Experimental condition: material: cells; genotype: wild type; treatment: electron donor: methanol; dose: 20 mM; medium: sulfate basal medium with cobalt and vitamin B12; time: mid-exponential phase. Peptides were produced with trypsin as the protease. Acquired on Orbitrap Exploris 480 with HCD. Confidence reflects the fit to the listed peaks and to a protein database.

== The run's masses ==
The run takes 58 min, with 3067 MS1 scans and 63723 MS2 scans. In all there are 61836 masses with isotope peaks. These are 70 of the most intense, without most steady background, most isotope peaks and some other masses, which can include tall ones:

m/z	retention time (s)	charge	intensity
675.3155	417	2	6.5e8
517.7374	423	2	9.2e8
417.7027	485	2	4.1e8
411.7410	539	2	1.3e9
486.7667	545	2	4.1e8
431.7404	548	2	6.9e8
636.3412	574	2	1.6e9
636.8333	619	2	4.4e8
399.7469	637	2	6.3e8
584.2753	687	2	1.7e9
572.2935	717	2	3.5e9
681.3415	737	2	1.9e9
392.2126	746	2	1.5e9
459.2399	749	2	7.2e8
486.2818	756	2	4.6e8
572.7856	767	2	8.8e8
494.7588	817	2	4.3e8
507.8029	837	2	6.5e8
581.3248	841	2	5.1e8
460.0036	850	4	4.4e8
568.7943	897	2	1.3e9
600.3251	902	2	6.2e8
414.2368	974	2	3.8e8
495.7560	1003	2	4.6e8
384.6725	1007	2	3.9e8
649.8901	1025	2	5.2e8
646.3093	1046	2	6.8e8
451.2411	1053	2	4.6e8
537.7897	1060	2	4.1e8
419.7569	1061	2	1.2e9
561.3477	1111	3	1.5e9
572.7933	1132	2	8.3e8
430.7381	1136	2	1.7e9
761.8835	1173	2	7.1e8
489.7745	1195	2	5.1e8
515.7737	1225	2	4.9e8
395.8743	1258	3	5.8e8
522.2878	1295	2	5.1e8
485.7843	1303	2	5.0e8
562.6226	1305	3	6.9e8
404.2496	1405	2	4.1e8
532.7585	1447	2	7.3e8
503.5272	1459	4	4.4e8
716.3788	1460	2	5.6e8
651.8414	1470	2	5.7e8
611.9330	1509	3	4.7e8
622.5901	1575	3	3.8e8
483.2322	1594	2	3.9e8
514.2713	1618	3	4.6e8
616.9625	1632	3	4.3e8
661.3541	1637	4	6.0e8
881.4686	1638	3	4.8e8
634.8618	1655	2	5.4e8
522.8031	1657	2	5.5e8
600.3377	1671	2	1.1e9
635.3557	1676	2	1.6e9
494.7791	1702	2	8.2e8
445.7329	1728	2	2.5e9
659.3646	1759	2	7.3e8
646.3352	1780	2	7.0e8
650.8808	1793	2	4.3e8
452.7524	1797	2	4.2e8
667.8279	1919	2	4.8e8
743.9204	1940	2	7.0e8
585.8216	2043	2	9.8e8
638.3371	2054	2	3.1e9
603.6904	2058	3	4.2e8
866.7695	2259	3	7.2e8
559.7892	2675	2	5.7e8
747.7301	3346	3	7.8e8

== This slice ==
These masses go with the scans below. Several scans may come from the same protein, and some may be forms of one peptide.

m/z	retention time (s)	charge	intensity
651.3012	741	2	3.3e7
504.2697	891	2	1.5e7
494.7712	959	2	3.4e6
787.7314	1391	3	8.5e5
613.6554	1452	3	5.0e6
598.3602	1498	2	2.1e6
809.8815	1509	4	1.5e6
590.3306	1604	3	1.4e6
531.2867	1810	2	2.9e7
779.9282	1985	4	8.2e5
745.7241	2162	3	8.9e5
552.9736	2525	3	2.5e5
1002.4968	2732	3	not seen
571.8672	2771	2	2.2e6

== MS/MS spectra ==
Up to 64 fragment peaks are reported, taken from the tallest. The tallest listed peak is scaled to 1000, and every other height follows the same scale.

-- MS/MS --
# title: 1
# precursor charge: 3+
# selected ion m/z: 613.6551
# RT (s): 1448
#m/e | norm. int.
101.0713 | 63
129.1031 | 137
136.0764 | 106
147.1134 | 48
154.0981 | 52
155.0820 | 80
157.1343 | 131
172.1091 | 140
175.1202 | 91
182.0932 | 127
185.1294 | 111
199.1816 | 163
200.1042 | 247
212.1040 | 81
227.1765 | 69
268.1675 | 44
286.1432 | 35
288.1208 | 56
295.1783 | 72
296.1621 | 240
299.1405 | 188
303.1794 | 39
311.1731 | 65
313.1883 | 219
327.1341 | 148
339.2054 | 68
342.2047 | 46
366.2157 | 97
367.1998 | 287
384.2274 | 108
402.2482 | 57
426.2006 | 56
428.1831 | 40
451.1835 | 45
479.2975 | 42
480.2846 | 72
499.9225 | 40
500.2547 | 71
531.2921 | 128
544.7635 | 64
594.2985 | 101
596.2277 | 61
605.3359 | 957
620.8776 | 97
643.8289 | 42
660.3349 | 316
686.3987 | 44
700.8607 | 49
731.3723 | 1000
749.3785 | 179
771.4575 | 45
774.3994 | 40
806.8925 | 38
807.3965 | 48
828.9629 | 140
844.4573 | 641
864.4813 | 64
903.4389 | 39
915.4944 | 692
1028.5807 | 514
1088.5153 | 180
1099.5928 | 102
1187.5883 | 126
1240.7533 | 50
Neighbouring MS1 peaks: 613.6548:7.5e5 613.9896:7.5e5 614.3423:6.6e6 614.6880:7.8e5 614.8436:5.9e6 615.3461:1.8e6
Explained peaks: 101.07 imm Q; 136.08 imm Y; 175.12 y1; 199.18 a2; 227.18 b2; 342.20 b3; 499.92 y13³⁺; 500.25 y13³⁺ isotope; 544.76 y9²⁺; 594.30 y10²⁺; 643.83 y11²⁺; 700.86 y12²⁺; 749.38 y13²⁺; 774.40 y6; 806.89 y14²⁺; 807.40 y14²⁺ isotope; 903.44 y7; 1088.52 y9; 1187.59 y10
Leading candidate: ILDPNVVGQEHYEVAR [90%]
From: ATP synthase subunit beta (atpD, A0A1M6HP77, Desulfofundulus thermosubterraneus)
Probably co-isolated: QALALAEEVQR/2 at m/z 614.34, with 200.10 b2; 303.18 y2; 313.19 b3; 384.23 b4; 402.25 y3; 531.29 y4; 660.33 y5; 731.37 y6; 844.46 y7; 915.49 y8; 1028.58 y9

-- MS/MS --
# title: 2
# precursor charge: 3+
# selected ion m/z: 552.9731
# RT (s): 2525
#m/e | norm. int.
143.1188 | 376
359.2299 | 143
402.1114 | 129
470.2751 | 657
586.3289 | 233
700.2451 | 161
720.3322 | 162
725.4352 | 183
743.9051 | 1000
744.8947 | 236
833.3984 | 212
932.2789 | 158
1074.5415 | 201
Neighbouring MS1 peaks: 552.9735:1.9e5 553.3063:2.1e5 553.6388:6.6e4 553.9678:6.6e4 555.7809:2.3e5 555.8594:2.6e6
Explained peaks: 143.12 a2; 470.28 y4; 586.33 y11²⁺; 720.33 b7; 725.44 y7; 743.91 y14²⁺; 833.40 b8; 1074.54 b11
Leading candidate: AVDSIPDLVAALPTPR + a sodium ion in place of a proton (+21.982 Da) (site open) [40%] / something else [60%]
From: 6-phosphogluconate dehydrogenase (Decarboxylating) (gnd, A0A4P6HNX9, Solidesulfovibrio carbinolicus), if the peptide is right

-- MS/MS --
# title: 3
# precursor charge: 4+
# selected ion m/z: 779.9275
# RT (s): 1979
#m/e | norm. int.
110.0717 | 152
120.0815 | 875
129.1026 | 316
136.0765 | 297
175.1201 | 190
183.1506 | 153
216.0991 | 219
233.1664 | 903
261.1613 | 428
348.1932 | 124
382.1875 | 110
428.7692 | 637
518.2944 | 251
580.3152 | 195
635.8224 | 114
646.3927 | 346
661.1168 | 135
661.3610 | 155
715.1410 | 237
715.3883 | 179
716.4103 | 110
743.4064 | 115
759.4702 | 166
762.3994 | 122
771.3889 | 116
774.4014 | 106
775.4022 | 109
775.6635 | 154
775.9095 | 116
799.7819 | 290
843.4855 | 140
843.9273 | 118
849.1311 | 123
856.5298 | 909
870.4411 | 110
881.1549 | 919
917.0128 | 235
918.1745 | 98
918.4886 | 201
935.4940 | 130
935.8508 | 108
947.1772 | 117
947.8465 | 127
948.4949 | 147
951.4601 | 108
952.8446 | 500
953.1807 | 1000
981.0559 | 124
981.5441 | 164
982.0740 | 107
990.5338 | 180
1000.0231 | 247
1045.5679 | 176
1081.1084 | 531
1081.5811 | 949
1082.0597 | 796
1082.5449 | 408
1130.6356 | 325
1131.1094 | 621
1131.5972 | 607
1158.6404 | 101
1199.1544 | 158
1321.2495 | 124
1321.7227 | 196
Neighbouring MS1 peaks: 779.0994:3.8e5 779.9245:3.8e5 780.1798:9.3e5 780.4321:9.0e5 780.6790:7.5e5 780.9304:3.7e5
Explained peaks: 110.07 imm H; 120.08 imm F; 136.08 imm Y; 175.12 y1; 216.10 internal SQ; 233.17 a2; 261.16 b2; 348.19 b3; 382.19 internal PFH; 428.77 y7²⁺; 518.29 y4; 646.39 y5; 759.47 y6; 775.66 parent-NH3⁴⁺; 775.91 parent-NH3⁴⁺ isotope; 799.78 y21³⁺; 843.49 y15²⁺; 856.53 y7; 881.15 y23³⁺; 917.01 y16²⁺; 952.84 y25³⁺; 953.18 y25³⁺ isotope; 981.06 y17²⁺; 990.53 y26³⁺; 1000.02 b18²⁺; 1045.57 y18²⁺; 1081.11 y19²⁺; 1130.64 y20²⁺; 1199.15 y21²⁺
Leading candidate: FLSQPFHVAEQFTGRPGVYVPLKETIR [99%]
From: ATP synthase subunit beta (atpD, A0A1M6HP77, Desulfofundulus thermosubterraneus)

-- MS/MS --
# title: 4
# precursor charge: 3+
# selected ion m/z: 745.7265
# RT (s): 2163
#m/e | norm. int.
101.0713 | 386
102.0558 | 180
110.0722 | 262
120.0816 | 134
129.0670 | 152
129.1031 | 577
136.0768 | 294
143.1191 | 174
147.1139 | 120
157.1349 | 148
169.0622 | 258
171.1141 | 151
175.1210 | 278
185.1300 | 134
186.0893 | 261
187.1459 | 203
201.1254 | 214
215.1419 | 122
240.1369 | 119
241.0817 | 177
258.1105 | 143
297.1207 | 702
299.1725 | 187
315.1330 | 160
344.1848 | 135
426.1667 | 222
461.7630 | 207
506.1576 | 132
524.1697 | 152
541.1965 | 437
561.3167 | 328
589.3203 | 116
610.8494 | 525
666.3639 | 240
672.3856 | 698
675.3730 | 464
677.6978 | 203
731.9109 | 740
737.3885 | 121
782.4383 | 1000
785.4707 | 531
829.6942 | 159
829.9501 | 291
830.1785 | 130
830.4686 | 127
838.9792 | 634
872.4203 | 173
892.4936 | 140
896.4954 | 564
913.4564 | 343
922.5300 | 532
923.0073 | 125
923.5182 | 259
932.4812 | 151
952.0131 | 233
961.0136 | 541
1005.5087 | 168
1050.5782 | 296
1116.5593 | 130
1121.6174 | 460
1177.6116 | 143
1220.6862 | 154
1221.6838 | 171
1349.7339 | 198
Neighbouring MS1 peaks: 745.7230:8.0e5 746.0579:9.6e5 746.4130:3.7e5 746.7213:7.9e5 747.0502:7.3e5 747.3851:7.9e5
Explained peaks: 101.07 imm Q; 102.06 a1; 110.07 imm H; 143.12 internal VA-CO; 169.06 b2-H2O; 171.11 internal VA; 175.12 y1; 186.09 internal GQ; 187.15 internal LT-CO; 215.14 internal LT; 258.11 internal QE; 297.12 b3-H2O; 299.17 internal VAQ; 315.13 b3; 344.18 internal TLE; 426.17 b4-H2O; 461.76 y8²⁺; 541.20 b5-H2O; 561.32 y10²⁺; 610.85 y11²⁺; 666.36 y12-H2O²⁺; 672.39 y6; 675.37 y12²⁺; 731.91 y13²⁺; 782.44 y14²⁺; 785.47 y7; 830.47 y15-NH3²⁺; 838.98 y15²⁺; 896.50 y16²⁺; 922.53 y8; 952.01 y17-H2O²⁺; 961.01 y17²⁺; 1050.58 y9; 1121.62 y10; 1220.69 y11; 1221.68 y11 isotope; 1349.73 y12
Leading candidate: EGQEDLTLEVAQHLGNNIVR [90%]
From: ATP synthase subunit beta (atpD, A0A1M6HP77, Desulfofundulus thermosubterraneus)

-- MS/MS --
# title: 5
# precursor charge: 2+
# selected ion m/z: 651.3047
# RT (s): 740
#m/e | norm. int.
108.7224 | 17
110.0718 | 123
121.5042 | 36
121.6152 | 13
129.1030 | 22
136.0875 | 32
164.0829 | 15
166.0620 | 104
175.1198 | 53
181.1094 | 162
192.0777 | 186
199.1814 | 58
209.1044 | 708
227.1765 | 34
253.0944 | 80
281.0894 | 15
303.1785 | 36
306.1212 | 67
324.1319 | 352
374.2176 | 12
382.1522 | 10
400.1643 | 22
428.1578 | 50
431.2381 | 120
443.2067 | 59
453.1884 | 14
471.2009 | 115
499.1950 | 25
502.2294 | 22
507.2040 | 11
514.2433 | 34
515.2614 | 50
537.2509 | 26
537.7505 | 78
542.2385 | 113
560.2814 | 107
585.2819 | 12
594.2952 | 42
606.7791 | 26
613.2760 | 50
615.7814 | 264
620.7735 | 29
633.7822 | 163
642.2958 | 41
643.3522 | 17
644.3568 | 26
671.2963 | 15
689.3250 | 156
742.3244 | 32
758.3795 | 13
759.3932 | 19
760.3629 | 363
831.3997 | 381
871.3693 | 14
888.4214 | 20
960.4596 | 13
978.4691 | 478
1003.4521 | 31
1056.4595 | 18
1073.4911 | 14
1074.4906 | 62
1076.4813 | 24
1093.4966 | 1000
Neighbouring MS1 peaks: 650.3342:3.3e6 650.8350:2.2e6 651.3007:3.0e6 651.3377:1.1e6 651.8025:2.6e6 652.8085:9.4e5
Explained peaks: 110.07 imm H; 175.12 y1; 181.11 a2; 209.10 b2; 253.09 internal HD; 306.12 b3-H2O; 324.13 b3; 374.22 y4; 400.16 internal HDF; 431.24 y5; 443.21 a4; 453.19 b4-H2O; 471.20 b4; 514.24 a5; 542.24 b5; 560.28 y6; 585.28 a6; 606.78 y12-H2O²⁺; 613.28 b6; 615.78 y12²⁺; 642.30 parent-H2O²⁺; 689.33 y7; 742.32 b7; 760.36 y8; 831.40 y9; 871.37 b8; 960.46 y10-H2O; 978.47 y10; 1093.50 y11
Leading candidate: AHDFAAEEGGAAR [99%]
From: 6-phosphogluconate dehydrogenase (Decarboxylating) (gnd, A0A4P6HNX9, Solidesulfovibrio carbinolicus)
Probably co-isolated: LLADEDKPDAGR/2 at m/z 650.33, with 227.18 b2; 303.18 y3; 515.26 y5; 643.35 y6; 758.38 y7; 1073.49 y10

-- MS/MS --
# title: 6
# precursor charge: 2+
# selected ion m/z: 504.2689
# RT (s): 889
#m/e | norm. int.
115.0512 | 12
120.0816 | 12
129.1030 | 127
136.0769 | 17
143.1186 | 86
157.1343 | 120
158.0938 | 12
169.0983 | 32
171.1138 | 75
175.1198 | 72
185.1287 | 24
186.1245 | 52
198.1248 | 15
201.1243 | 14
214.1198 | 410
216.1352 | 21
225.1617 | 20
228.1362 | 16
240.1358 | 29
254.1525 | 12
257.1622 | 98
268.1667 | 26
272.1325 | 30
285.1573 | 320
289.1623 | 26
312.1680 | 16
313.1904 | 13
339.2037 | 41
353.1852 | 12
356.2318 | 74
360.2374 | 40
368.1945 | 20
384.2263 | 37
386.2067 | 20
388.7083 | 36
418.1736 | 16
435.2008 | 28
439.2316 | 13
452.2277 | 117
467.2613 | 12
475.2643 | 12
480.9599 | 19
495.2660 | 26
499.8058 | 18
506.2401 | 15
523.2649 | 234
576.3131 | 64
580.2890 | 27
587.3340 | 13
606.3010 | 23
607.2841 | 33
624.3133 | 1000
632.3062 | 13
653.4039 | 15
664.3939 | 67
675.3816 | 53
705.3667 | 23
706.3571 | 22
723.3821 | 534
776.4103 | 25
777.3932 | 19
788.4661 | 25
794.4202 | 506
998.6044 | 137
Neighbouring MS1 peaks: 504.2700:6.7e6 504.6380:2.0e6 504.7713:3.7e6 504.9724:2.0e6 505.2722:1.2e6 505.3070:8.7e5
Explained peaks: 115.05 b2; 136.08 imm Y; 143.12 internal VA-CO; 158.09 y1-NH3; 171.11 internal VA; 175.12 y1; 186.12 a3; 201.12 internal VT; 214.12 b3; 228.14 internal GVA; 257.16 a4; 285.16 b4; 289.16 y2; 353.19 y6-H2O²⁺; 356.23 a5; 384.23 b5; 388.71 y7-H2O²⁺; 435.20 y3-NH3; 452.23 y3; 467.26 b6-H2O; 495.27 parent-H2O²⁺; 506.24 y4-NH3; 523.26 y4; 606.30 y5-H2O; 607.28 y5-NH3; 624.31 y5; 705.37 y6-H2O; 706.36 y6-NH3; 723.38 y6; 776.41 y7-H2O; 777.39 y7-NH3; 794.42 y7
Leading candidate: GGVAVTAYNR [99%]
From: 6-phosphogluconate dehydrogenase (Decarboxylating) (gnd, A0A4P6HNX9, Solidesulfovibrio carbinolicus)

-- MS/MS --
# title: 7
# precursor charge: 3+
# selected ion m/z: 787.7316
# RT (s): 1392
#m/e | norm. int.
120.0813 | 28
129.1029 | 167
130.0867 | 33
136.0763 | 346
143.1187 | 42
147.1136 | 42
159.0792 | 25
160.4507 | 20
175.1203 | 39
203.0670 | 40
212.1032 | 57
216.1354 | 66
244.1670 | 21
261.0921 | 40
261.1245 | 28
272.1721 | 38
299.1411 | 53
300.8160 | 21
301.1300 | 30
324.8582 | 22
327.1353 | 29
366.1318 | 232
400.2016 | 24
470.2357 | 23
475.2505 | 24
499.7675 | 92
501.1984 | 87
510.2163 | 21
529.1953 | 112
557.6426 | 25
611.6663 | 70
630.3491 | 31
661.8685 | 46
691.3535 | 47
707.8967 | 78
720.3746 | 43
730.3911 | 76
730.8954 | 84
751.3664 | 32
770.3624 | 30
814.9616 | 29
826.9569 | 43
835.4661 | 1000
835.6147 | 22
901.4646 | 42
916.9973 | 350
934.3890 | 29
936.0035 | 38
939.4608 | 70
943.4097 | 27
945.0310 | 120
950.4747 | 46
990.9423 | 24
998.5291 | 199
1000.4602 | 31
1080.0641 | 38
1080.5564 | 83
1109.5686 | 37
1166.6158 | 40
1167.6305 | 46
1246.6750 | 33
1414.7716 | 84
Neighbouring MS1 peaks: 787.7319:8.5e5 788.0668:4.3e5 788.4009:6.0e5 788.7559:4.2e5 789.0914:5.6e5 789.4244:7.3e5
Explained peaks: 136.08 imm Y; 175.12 y1; 203.07 b2; 261.12 internal YP; 299.14 internal YY-CO; 327.14 internal YY; 366.13 b3; 499.77 y9²⁺; 501.20 a4; 529.20 b4; 661.87 y12²⁺; 720.37 y18³⁺; 730.39 y13²⁺; 730.90 y13²⁺ isotope; 770.36 b13-H2O²⁺; 826.96 y15-NH3²⁺; 835.47 y15²⁺; 901.46 y8; 917.00 y16²⁺; 998.53 y9; 1080.06 y18²⁺; 1080.56 y18²⁺ isotope; 1166.62 y11
Leading candidate: SDYYYPIHRPAPPLAEQSTR [99%]
From: a variant or close relative of ATP synthase subunit beta (atpD, A0A1M6HP77, Desulfofundulus thermosubterraneus)

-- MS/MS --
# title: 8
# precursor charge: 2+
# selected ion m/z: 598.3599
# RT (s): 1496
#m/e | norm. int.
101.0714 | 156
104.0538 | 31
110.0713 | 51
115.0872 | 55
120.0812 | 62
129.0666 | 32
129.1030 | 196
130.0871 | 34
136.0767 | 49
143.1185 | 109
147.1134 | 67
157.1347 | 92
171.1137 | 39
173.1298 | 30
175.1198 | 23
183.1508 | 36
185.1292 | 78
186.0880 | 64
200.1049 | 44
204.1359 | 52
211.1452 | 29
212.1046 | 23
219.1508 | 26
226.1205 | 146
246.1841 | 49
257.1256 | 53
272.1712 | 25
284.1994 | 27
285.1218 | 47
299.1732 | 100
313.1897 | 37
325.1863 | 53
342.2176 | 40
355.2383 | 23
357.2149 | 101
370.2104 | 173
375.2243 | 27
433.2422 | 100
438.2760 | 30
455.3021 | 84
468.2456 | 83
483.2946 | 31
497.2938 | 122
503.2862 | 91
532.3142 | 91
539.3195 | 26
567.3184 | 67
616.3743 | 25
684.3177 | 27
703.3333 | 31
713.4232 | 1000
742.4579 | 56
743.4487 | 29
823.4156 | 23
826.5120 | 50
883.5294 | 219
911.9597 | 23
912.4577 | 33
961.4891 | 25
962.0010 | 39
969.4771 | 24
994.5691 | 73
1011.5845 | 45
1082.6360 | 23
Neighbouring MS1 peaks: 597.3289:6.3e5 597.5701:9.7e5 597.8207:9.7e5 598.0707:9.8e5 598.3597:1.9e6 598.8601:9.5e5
Explained peaks: 101.07 imm Q; 129.07 internal GA; 129.10 y1-H2O; 130.09 y1-NH3; 143.12 internal GI-CO; 147.11 y1; 157.13 a2; 171.11 internal GI; 183.15 internal IP-CO; 185.13 b2; 186.09 internal QG; 200.10 internal AQ; 211.15 internal IP; 246.18 y2; 257.13 internal AQG; 299.17 internal QGI; 313.19 b3; 342.22 a4; 357.21 y7²⁺; 370.21 b4; 375.22 y3; 455.30 a5; 468.25 internal PLGAE; 483.29 b5; 497.29 y10-H2O²⁺; 503.29 y5; 567.32 internal PLGAEV; 616.37 y6; 713.42 y7; 826.51 y8; 883.53 y9; 994.57 y10-NH3; 1011.58 y10; 1082.64 y11
Leading candidate: LAQGIPLGAEVK [99%]
From: Recombination protein RecR (recR, A0A4P6HL30, Solidesulfovibrio carbinolicus)

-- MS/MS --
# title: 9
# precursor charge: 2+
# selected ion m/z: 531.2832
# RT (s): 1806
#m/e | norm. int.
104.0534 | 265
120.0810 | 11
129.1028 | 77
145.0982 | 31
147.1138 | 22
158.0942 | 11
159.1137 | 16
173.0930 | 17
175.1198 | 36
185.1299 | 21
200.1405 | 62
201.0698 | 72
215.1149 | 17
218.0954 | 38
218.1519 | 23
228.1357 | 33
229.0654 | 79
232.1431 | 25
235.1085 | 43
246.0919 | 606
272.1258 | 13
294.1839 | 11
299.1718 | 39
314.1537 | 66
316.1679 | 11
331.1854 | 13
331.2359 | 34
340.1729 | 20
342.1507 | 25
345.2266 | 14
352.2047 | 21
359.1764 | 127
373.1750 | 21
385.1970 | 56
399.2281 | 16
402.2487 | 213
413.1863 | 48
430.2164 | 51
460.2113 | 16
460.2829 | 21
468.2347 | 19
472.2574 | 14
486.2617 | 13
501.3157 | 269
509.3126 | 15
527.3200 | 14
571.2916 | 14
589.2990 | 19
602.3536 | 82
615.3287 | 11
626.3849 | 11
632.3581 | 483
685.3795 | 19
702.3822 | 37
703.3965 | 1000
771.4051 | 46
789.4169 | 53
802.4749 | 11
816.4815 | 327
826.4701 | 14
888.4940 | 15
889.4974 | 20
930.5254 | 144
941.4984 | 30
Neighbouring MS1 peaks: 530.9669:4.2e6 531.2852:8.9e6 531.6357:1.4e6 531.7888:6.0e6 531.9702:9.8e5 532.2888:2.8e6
Explained peaks: 104.05 imm M; 158.09 y1-NH3; 175.12 y1; 185.13 internal IA; 200.14 internal NI-CO; 215.11 y2-NH3; 218.10 a2; 228.14 internal NI; 229.07 b2-NH3; 232.14 y2; 246.09 b2; 299.17 internal NIA; 331.19 a3; 342.15 b3-NH3; 345.23 y3; 352.20 y7²⁺; 359.18 b3; 402.25 y4; 413.19 b4-NH3; 430.22 b4; 501.32 y5; 615.33 y6-NH3; 632.36 y6; 703.40 y7; 816.48 y8; 930.53 y9
Leading candidate: MNIAMVGLGR [90%]
From: 6-phosphogluconate dehydrogenase (Decarboxylating) (gnd, A0A4P6HNX9, Solidesulfovibrio carbinolicus)
Probably co-isolated: DFKPTLSVTAAELAK/3 at m/z 530.97, with 147.11 y1; 218.15 y2; 331.24 y3; 460.28 y4; 589.30 b5; 602.35 y6; 702.38 b6; 789.42 b7; 802.47 y8; 888.49 b8

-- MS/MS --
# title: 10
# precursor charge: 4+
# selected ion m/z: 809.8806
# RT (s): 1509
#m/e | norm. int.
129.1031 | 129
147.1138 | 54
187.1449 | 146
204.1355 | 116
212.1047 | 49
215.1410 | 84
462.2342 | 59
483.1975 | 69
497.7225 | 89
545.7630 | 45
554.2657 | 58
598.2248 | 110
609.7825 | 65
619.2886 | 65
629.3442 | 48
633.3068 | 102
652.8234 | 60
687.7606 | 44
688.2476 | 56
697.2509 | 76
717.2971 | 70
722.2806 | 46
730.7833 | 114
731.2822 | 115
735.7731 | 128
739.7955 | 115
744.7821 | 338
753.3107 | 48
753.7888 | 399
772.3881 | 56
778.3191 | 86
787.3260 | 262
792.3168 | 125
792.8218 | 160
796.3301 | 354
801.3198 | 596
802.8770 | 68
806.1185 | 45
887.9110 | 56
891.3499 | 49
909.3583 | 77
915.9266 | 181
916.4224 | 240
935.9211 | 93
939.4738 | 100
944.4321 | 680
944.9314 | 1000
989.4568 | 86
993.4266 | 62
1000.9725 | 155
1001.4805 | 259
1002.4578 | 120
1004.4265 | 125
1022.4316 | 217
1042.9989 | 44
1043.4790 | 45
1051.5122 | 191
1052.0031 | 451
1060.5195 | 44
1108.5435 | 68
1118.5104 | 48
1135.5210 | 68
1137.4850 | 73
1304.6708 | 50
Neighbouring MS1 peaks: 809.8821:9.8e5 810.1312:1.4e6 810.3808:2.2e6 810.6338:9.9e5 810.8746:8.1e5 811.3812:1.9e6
Explained peaks: -
Leading candidate: unknown

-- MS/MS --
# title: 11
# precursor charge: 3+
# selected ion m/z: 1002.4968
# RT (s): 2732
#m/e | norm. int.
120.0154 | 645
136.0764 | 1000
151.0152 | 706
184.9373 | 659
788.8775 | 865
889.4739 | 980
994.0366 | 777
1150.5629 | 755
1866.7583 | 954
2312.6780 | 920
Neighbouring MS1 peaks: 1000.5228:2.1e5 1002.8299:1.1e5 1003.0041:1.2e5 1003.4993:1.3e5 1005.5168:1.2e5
Explained peaks: 136.08 imm Y; 788.88 b14²⁺; 889.47 y9; 1150.56 b10
Leading candidate: EILEGKHDDLPEEAFYMVGTIDDAVAK [60%] / something else [40%]
From: ATP synthase subunit beta (atpD, A0A1M6HP77, Desulfofundulus thermosubterraneus), if the peptide is right

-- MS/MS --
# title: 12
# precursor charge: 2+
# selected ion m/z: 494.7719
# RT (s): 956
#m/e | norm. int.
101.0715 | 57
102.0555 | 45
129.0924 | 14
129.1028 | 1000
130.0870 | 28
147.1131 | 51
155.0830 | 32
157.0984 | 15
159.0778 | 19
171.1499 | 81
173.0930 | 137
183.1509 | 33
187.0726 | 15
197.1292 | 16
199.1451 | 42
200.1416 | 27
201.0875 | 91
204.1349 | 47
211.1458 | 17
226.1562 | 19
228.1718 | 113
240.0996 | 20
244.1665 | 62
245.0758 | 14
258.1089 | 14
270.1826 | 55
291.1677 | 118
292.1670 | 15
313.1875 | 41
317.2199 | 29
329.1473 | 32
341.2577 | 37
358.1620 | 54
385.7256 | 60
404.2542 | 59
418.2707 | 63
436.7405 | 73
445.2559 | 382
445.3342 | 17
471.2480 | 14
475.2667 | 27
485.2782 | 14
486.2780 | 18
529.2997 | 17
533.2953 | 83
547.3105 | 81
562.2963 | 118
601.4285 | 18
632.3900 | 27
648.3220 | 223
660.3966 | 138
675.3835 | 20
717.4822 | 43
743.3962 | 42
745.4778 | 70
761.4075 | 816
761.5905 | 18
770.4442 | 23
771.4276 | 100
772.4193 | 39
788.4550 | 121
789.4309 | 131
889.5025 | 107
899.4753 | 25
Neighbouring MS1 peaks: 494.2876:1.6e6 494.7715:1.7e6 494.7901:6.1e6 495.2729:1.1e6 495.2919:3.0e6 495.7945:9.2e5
Explained peaks: 101.07 imm Q; 102.06 imm E; 129.10 y1-H2O; 130.09 y1-NH3; 147.11 y1; 173.09 a2; 201.09 b2; 317.22 y3; 329.15 b3; 385.73 y7-H2O²⁺; 418.27 y4; 529.30 y5-H2O; 547.31 y5; 660.40 y6; 770.44 y7-H2O; 771.43 y7-NH3; 788.46 y7
Leading candidate: AEQLETGLK [99%]
From: ATP synthase subunit beta (atpD, A0A1M6HP77, Desulfofundulus thermosubterraneus)
Probably co-isolated: VKLDELSGK/2 at m/z 494.79, with 204.13 y2; 228.17 b2; 291.17 y3; 341.26 b3; 404.25 y4; 533.30 y5; 648.32 y6; 761.41 y7; 889.50 y8

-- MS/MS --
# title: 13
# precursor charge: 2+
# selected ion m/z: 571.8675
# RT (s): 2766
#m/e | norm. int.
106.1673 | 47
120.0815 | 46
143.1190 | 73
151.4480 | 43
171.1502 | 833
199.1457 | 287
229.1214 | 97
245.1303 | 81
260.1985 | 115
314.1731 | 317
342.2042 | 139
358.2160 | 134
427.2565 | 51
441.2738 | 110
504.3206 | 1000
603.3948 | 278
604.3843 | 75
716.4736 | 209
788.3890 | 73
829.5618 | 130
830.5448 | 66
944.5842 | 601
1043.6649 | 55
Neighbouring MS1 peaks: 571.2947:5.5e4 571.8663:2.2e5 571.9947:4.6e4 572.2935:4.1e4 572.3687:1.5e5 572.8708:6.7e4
Explained peaks: 120.08 imm F; 171.15 a2; 199.15 b2; 229.12 internal DL; 245.13 internal PF; 260.20 y2; 314.17 b3; 342.20 internal DLL; 358.22 internal PFL; 427.26 b4; 441.27 internal VDLL; 504.32 y4; 603.39 y5; 716.47 y6; 829.56 y7; 944.58 y8; 1043.66 y9
Leading candidate: VVDLLVPFLK [99%]
From: ATP synthase subunit beta (atpD, A0A1M6HP77, Desulfofundulus thermosubterraneus)

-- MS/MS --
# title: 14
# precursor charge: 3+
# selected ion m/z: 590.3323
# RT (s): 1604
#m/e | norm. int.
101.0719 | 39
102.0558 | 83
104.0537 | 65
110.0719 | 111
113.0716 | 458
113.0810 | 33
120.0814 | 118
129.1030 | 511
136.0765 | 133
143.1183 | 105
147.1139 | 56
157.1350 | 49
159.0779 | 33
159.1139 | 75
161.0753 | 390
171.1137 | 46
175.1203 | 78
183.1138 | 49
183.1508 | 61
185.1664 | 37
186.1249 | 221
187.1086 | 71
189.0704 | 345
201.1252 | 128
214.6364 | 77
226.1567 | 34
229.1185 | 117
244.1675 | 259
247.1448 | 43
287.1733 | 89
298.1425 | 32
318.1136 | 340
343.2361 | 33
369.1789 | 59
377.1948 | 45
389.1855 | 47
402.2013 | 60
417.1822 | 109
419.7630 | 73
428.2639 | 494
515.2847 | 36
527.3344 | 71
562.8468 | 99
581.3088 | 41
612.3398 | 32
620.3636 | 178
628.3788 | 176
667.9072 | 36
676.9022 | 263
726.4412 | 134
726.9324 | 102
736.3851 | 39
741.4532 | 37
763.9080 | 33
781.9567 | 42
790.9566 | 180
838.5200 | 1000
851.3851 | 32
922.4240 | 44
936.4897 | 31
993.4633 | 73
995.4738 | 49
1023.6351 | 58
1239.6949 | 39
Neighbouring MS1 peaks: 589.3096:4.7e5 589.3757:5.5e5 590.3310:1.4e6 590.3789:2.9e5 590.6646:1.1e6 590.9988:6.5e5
Explained peaks: 102.06 imm E; 104.05 imm M; 159.08 internal TG; 161.08 a2; 175.12 y1; 183.11 internal TV-H2O; 186.12 internal GK; 189.07 b2; 201.13 internal TV; 214.64 y4²⁺; 226.16 internal KP; 229.12 internal EV; 287.17 internal TGK; 318.11 b3; 389.19 a4; 402.20 internal DTGK; 417.18 b4; 419.76 y8²⁺; 428.26 y4; 527.33 y5; 562.85 y11²⁺; 620.36 y12²⁺; 628.38 y6; 676.90 y13²⁺; 726.44 y14²⁺; 781.96 y15-H2O²⁺; 790.96 y15²⁺; 838.52 y8; 1023.64 y10
Leading candidate: GMEVIDTGKPITVPVGR [99%]
From: ATP synthase subunit beta (atpD, A0A1M6HP77, Desulfofundulus thermosubterraneus)

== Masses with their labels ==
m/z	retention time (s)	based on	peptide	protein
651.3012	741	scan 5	AHDFAAEEGGAAR	gnd
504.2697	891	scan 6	GGVAVTAYNR	gnd
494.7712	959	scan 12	AEQLETGLK	atpD
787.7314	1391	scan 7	SDYYYPIHRPAPPLAEQSTR	a variant or close relative of atpD
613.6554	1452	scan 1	ILDPNVVGQEHYEVAR	atpD
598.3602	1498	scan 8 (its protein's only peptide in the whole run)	LAQGIPLGAEVK	recR (rests on one peptide)
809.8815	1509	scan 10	unlabelled	-
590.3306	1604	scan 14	GMEVIDTGKPITVPVGR	atpD
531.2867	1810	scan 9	MNIAMVGLGR	gnd
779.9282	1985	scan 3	FLSQPFHVAEQFTGRPGVYVPLKETIR	atpD
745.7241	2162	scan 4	EGQEDLTLEVAQHLGNNIVR	atpD
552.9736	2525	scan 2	AVDSIPDLVAALPTPR + a sodium ion in place of a proton (+21.982 Da) (site open) (only a guess)	gnd, if the peptide is right
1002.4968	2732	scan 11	EILEGKHDDLPEEAFYMVGTIDDAVAK (uncertain)	atpD, if the peptide is right
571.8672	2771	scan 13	VVDLLVPFLK	atpD

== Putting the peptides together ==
- Scans 1, 3, 4, 7, 12, 13 and 14: 7 peptides of ATP synthase subunit beta (atpD, A0A1M6HP77, Desulfofundulus thermosubterraneus) or of its close relatives. Scan 11 may belong here too.
- Scans 5, 6 and 9: 3 peptides of 6-phosphogluconate dehydrogenase (Decarboxylating) (gnd, A0A4P6HNX9, Solidesulfovibrio carbinolicus). These scans cover residues 1-10, 22-31 and 36-48 of its 307 residues. Scan 2 may belong here too.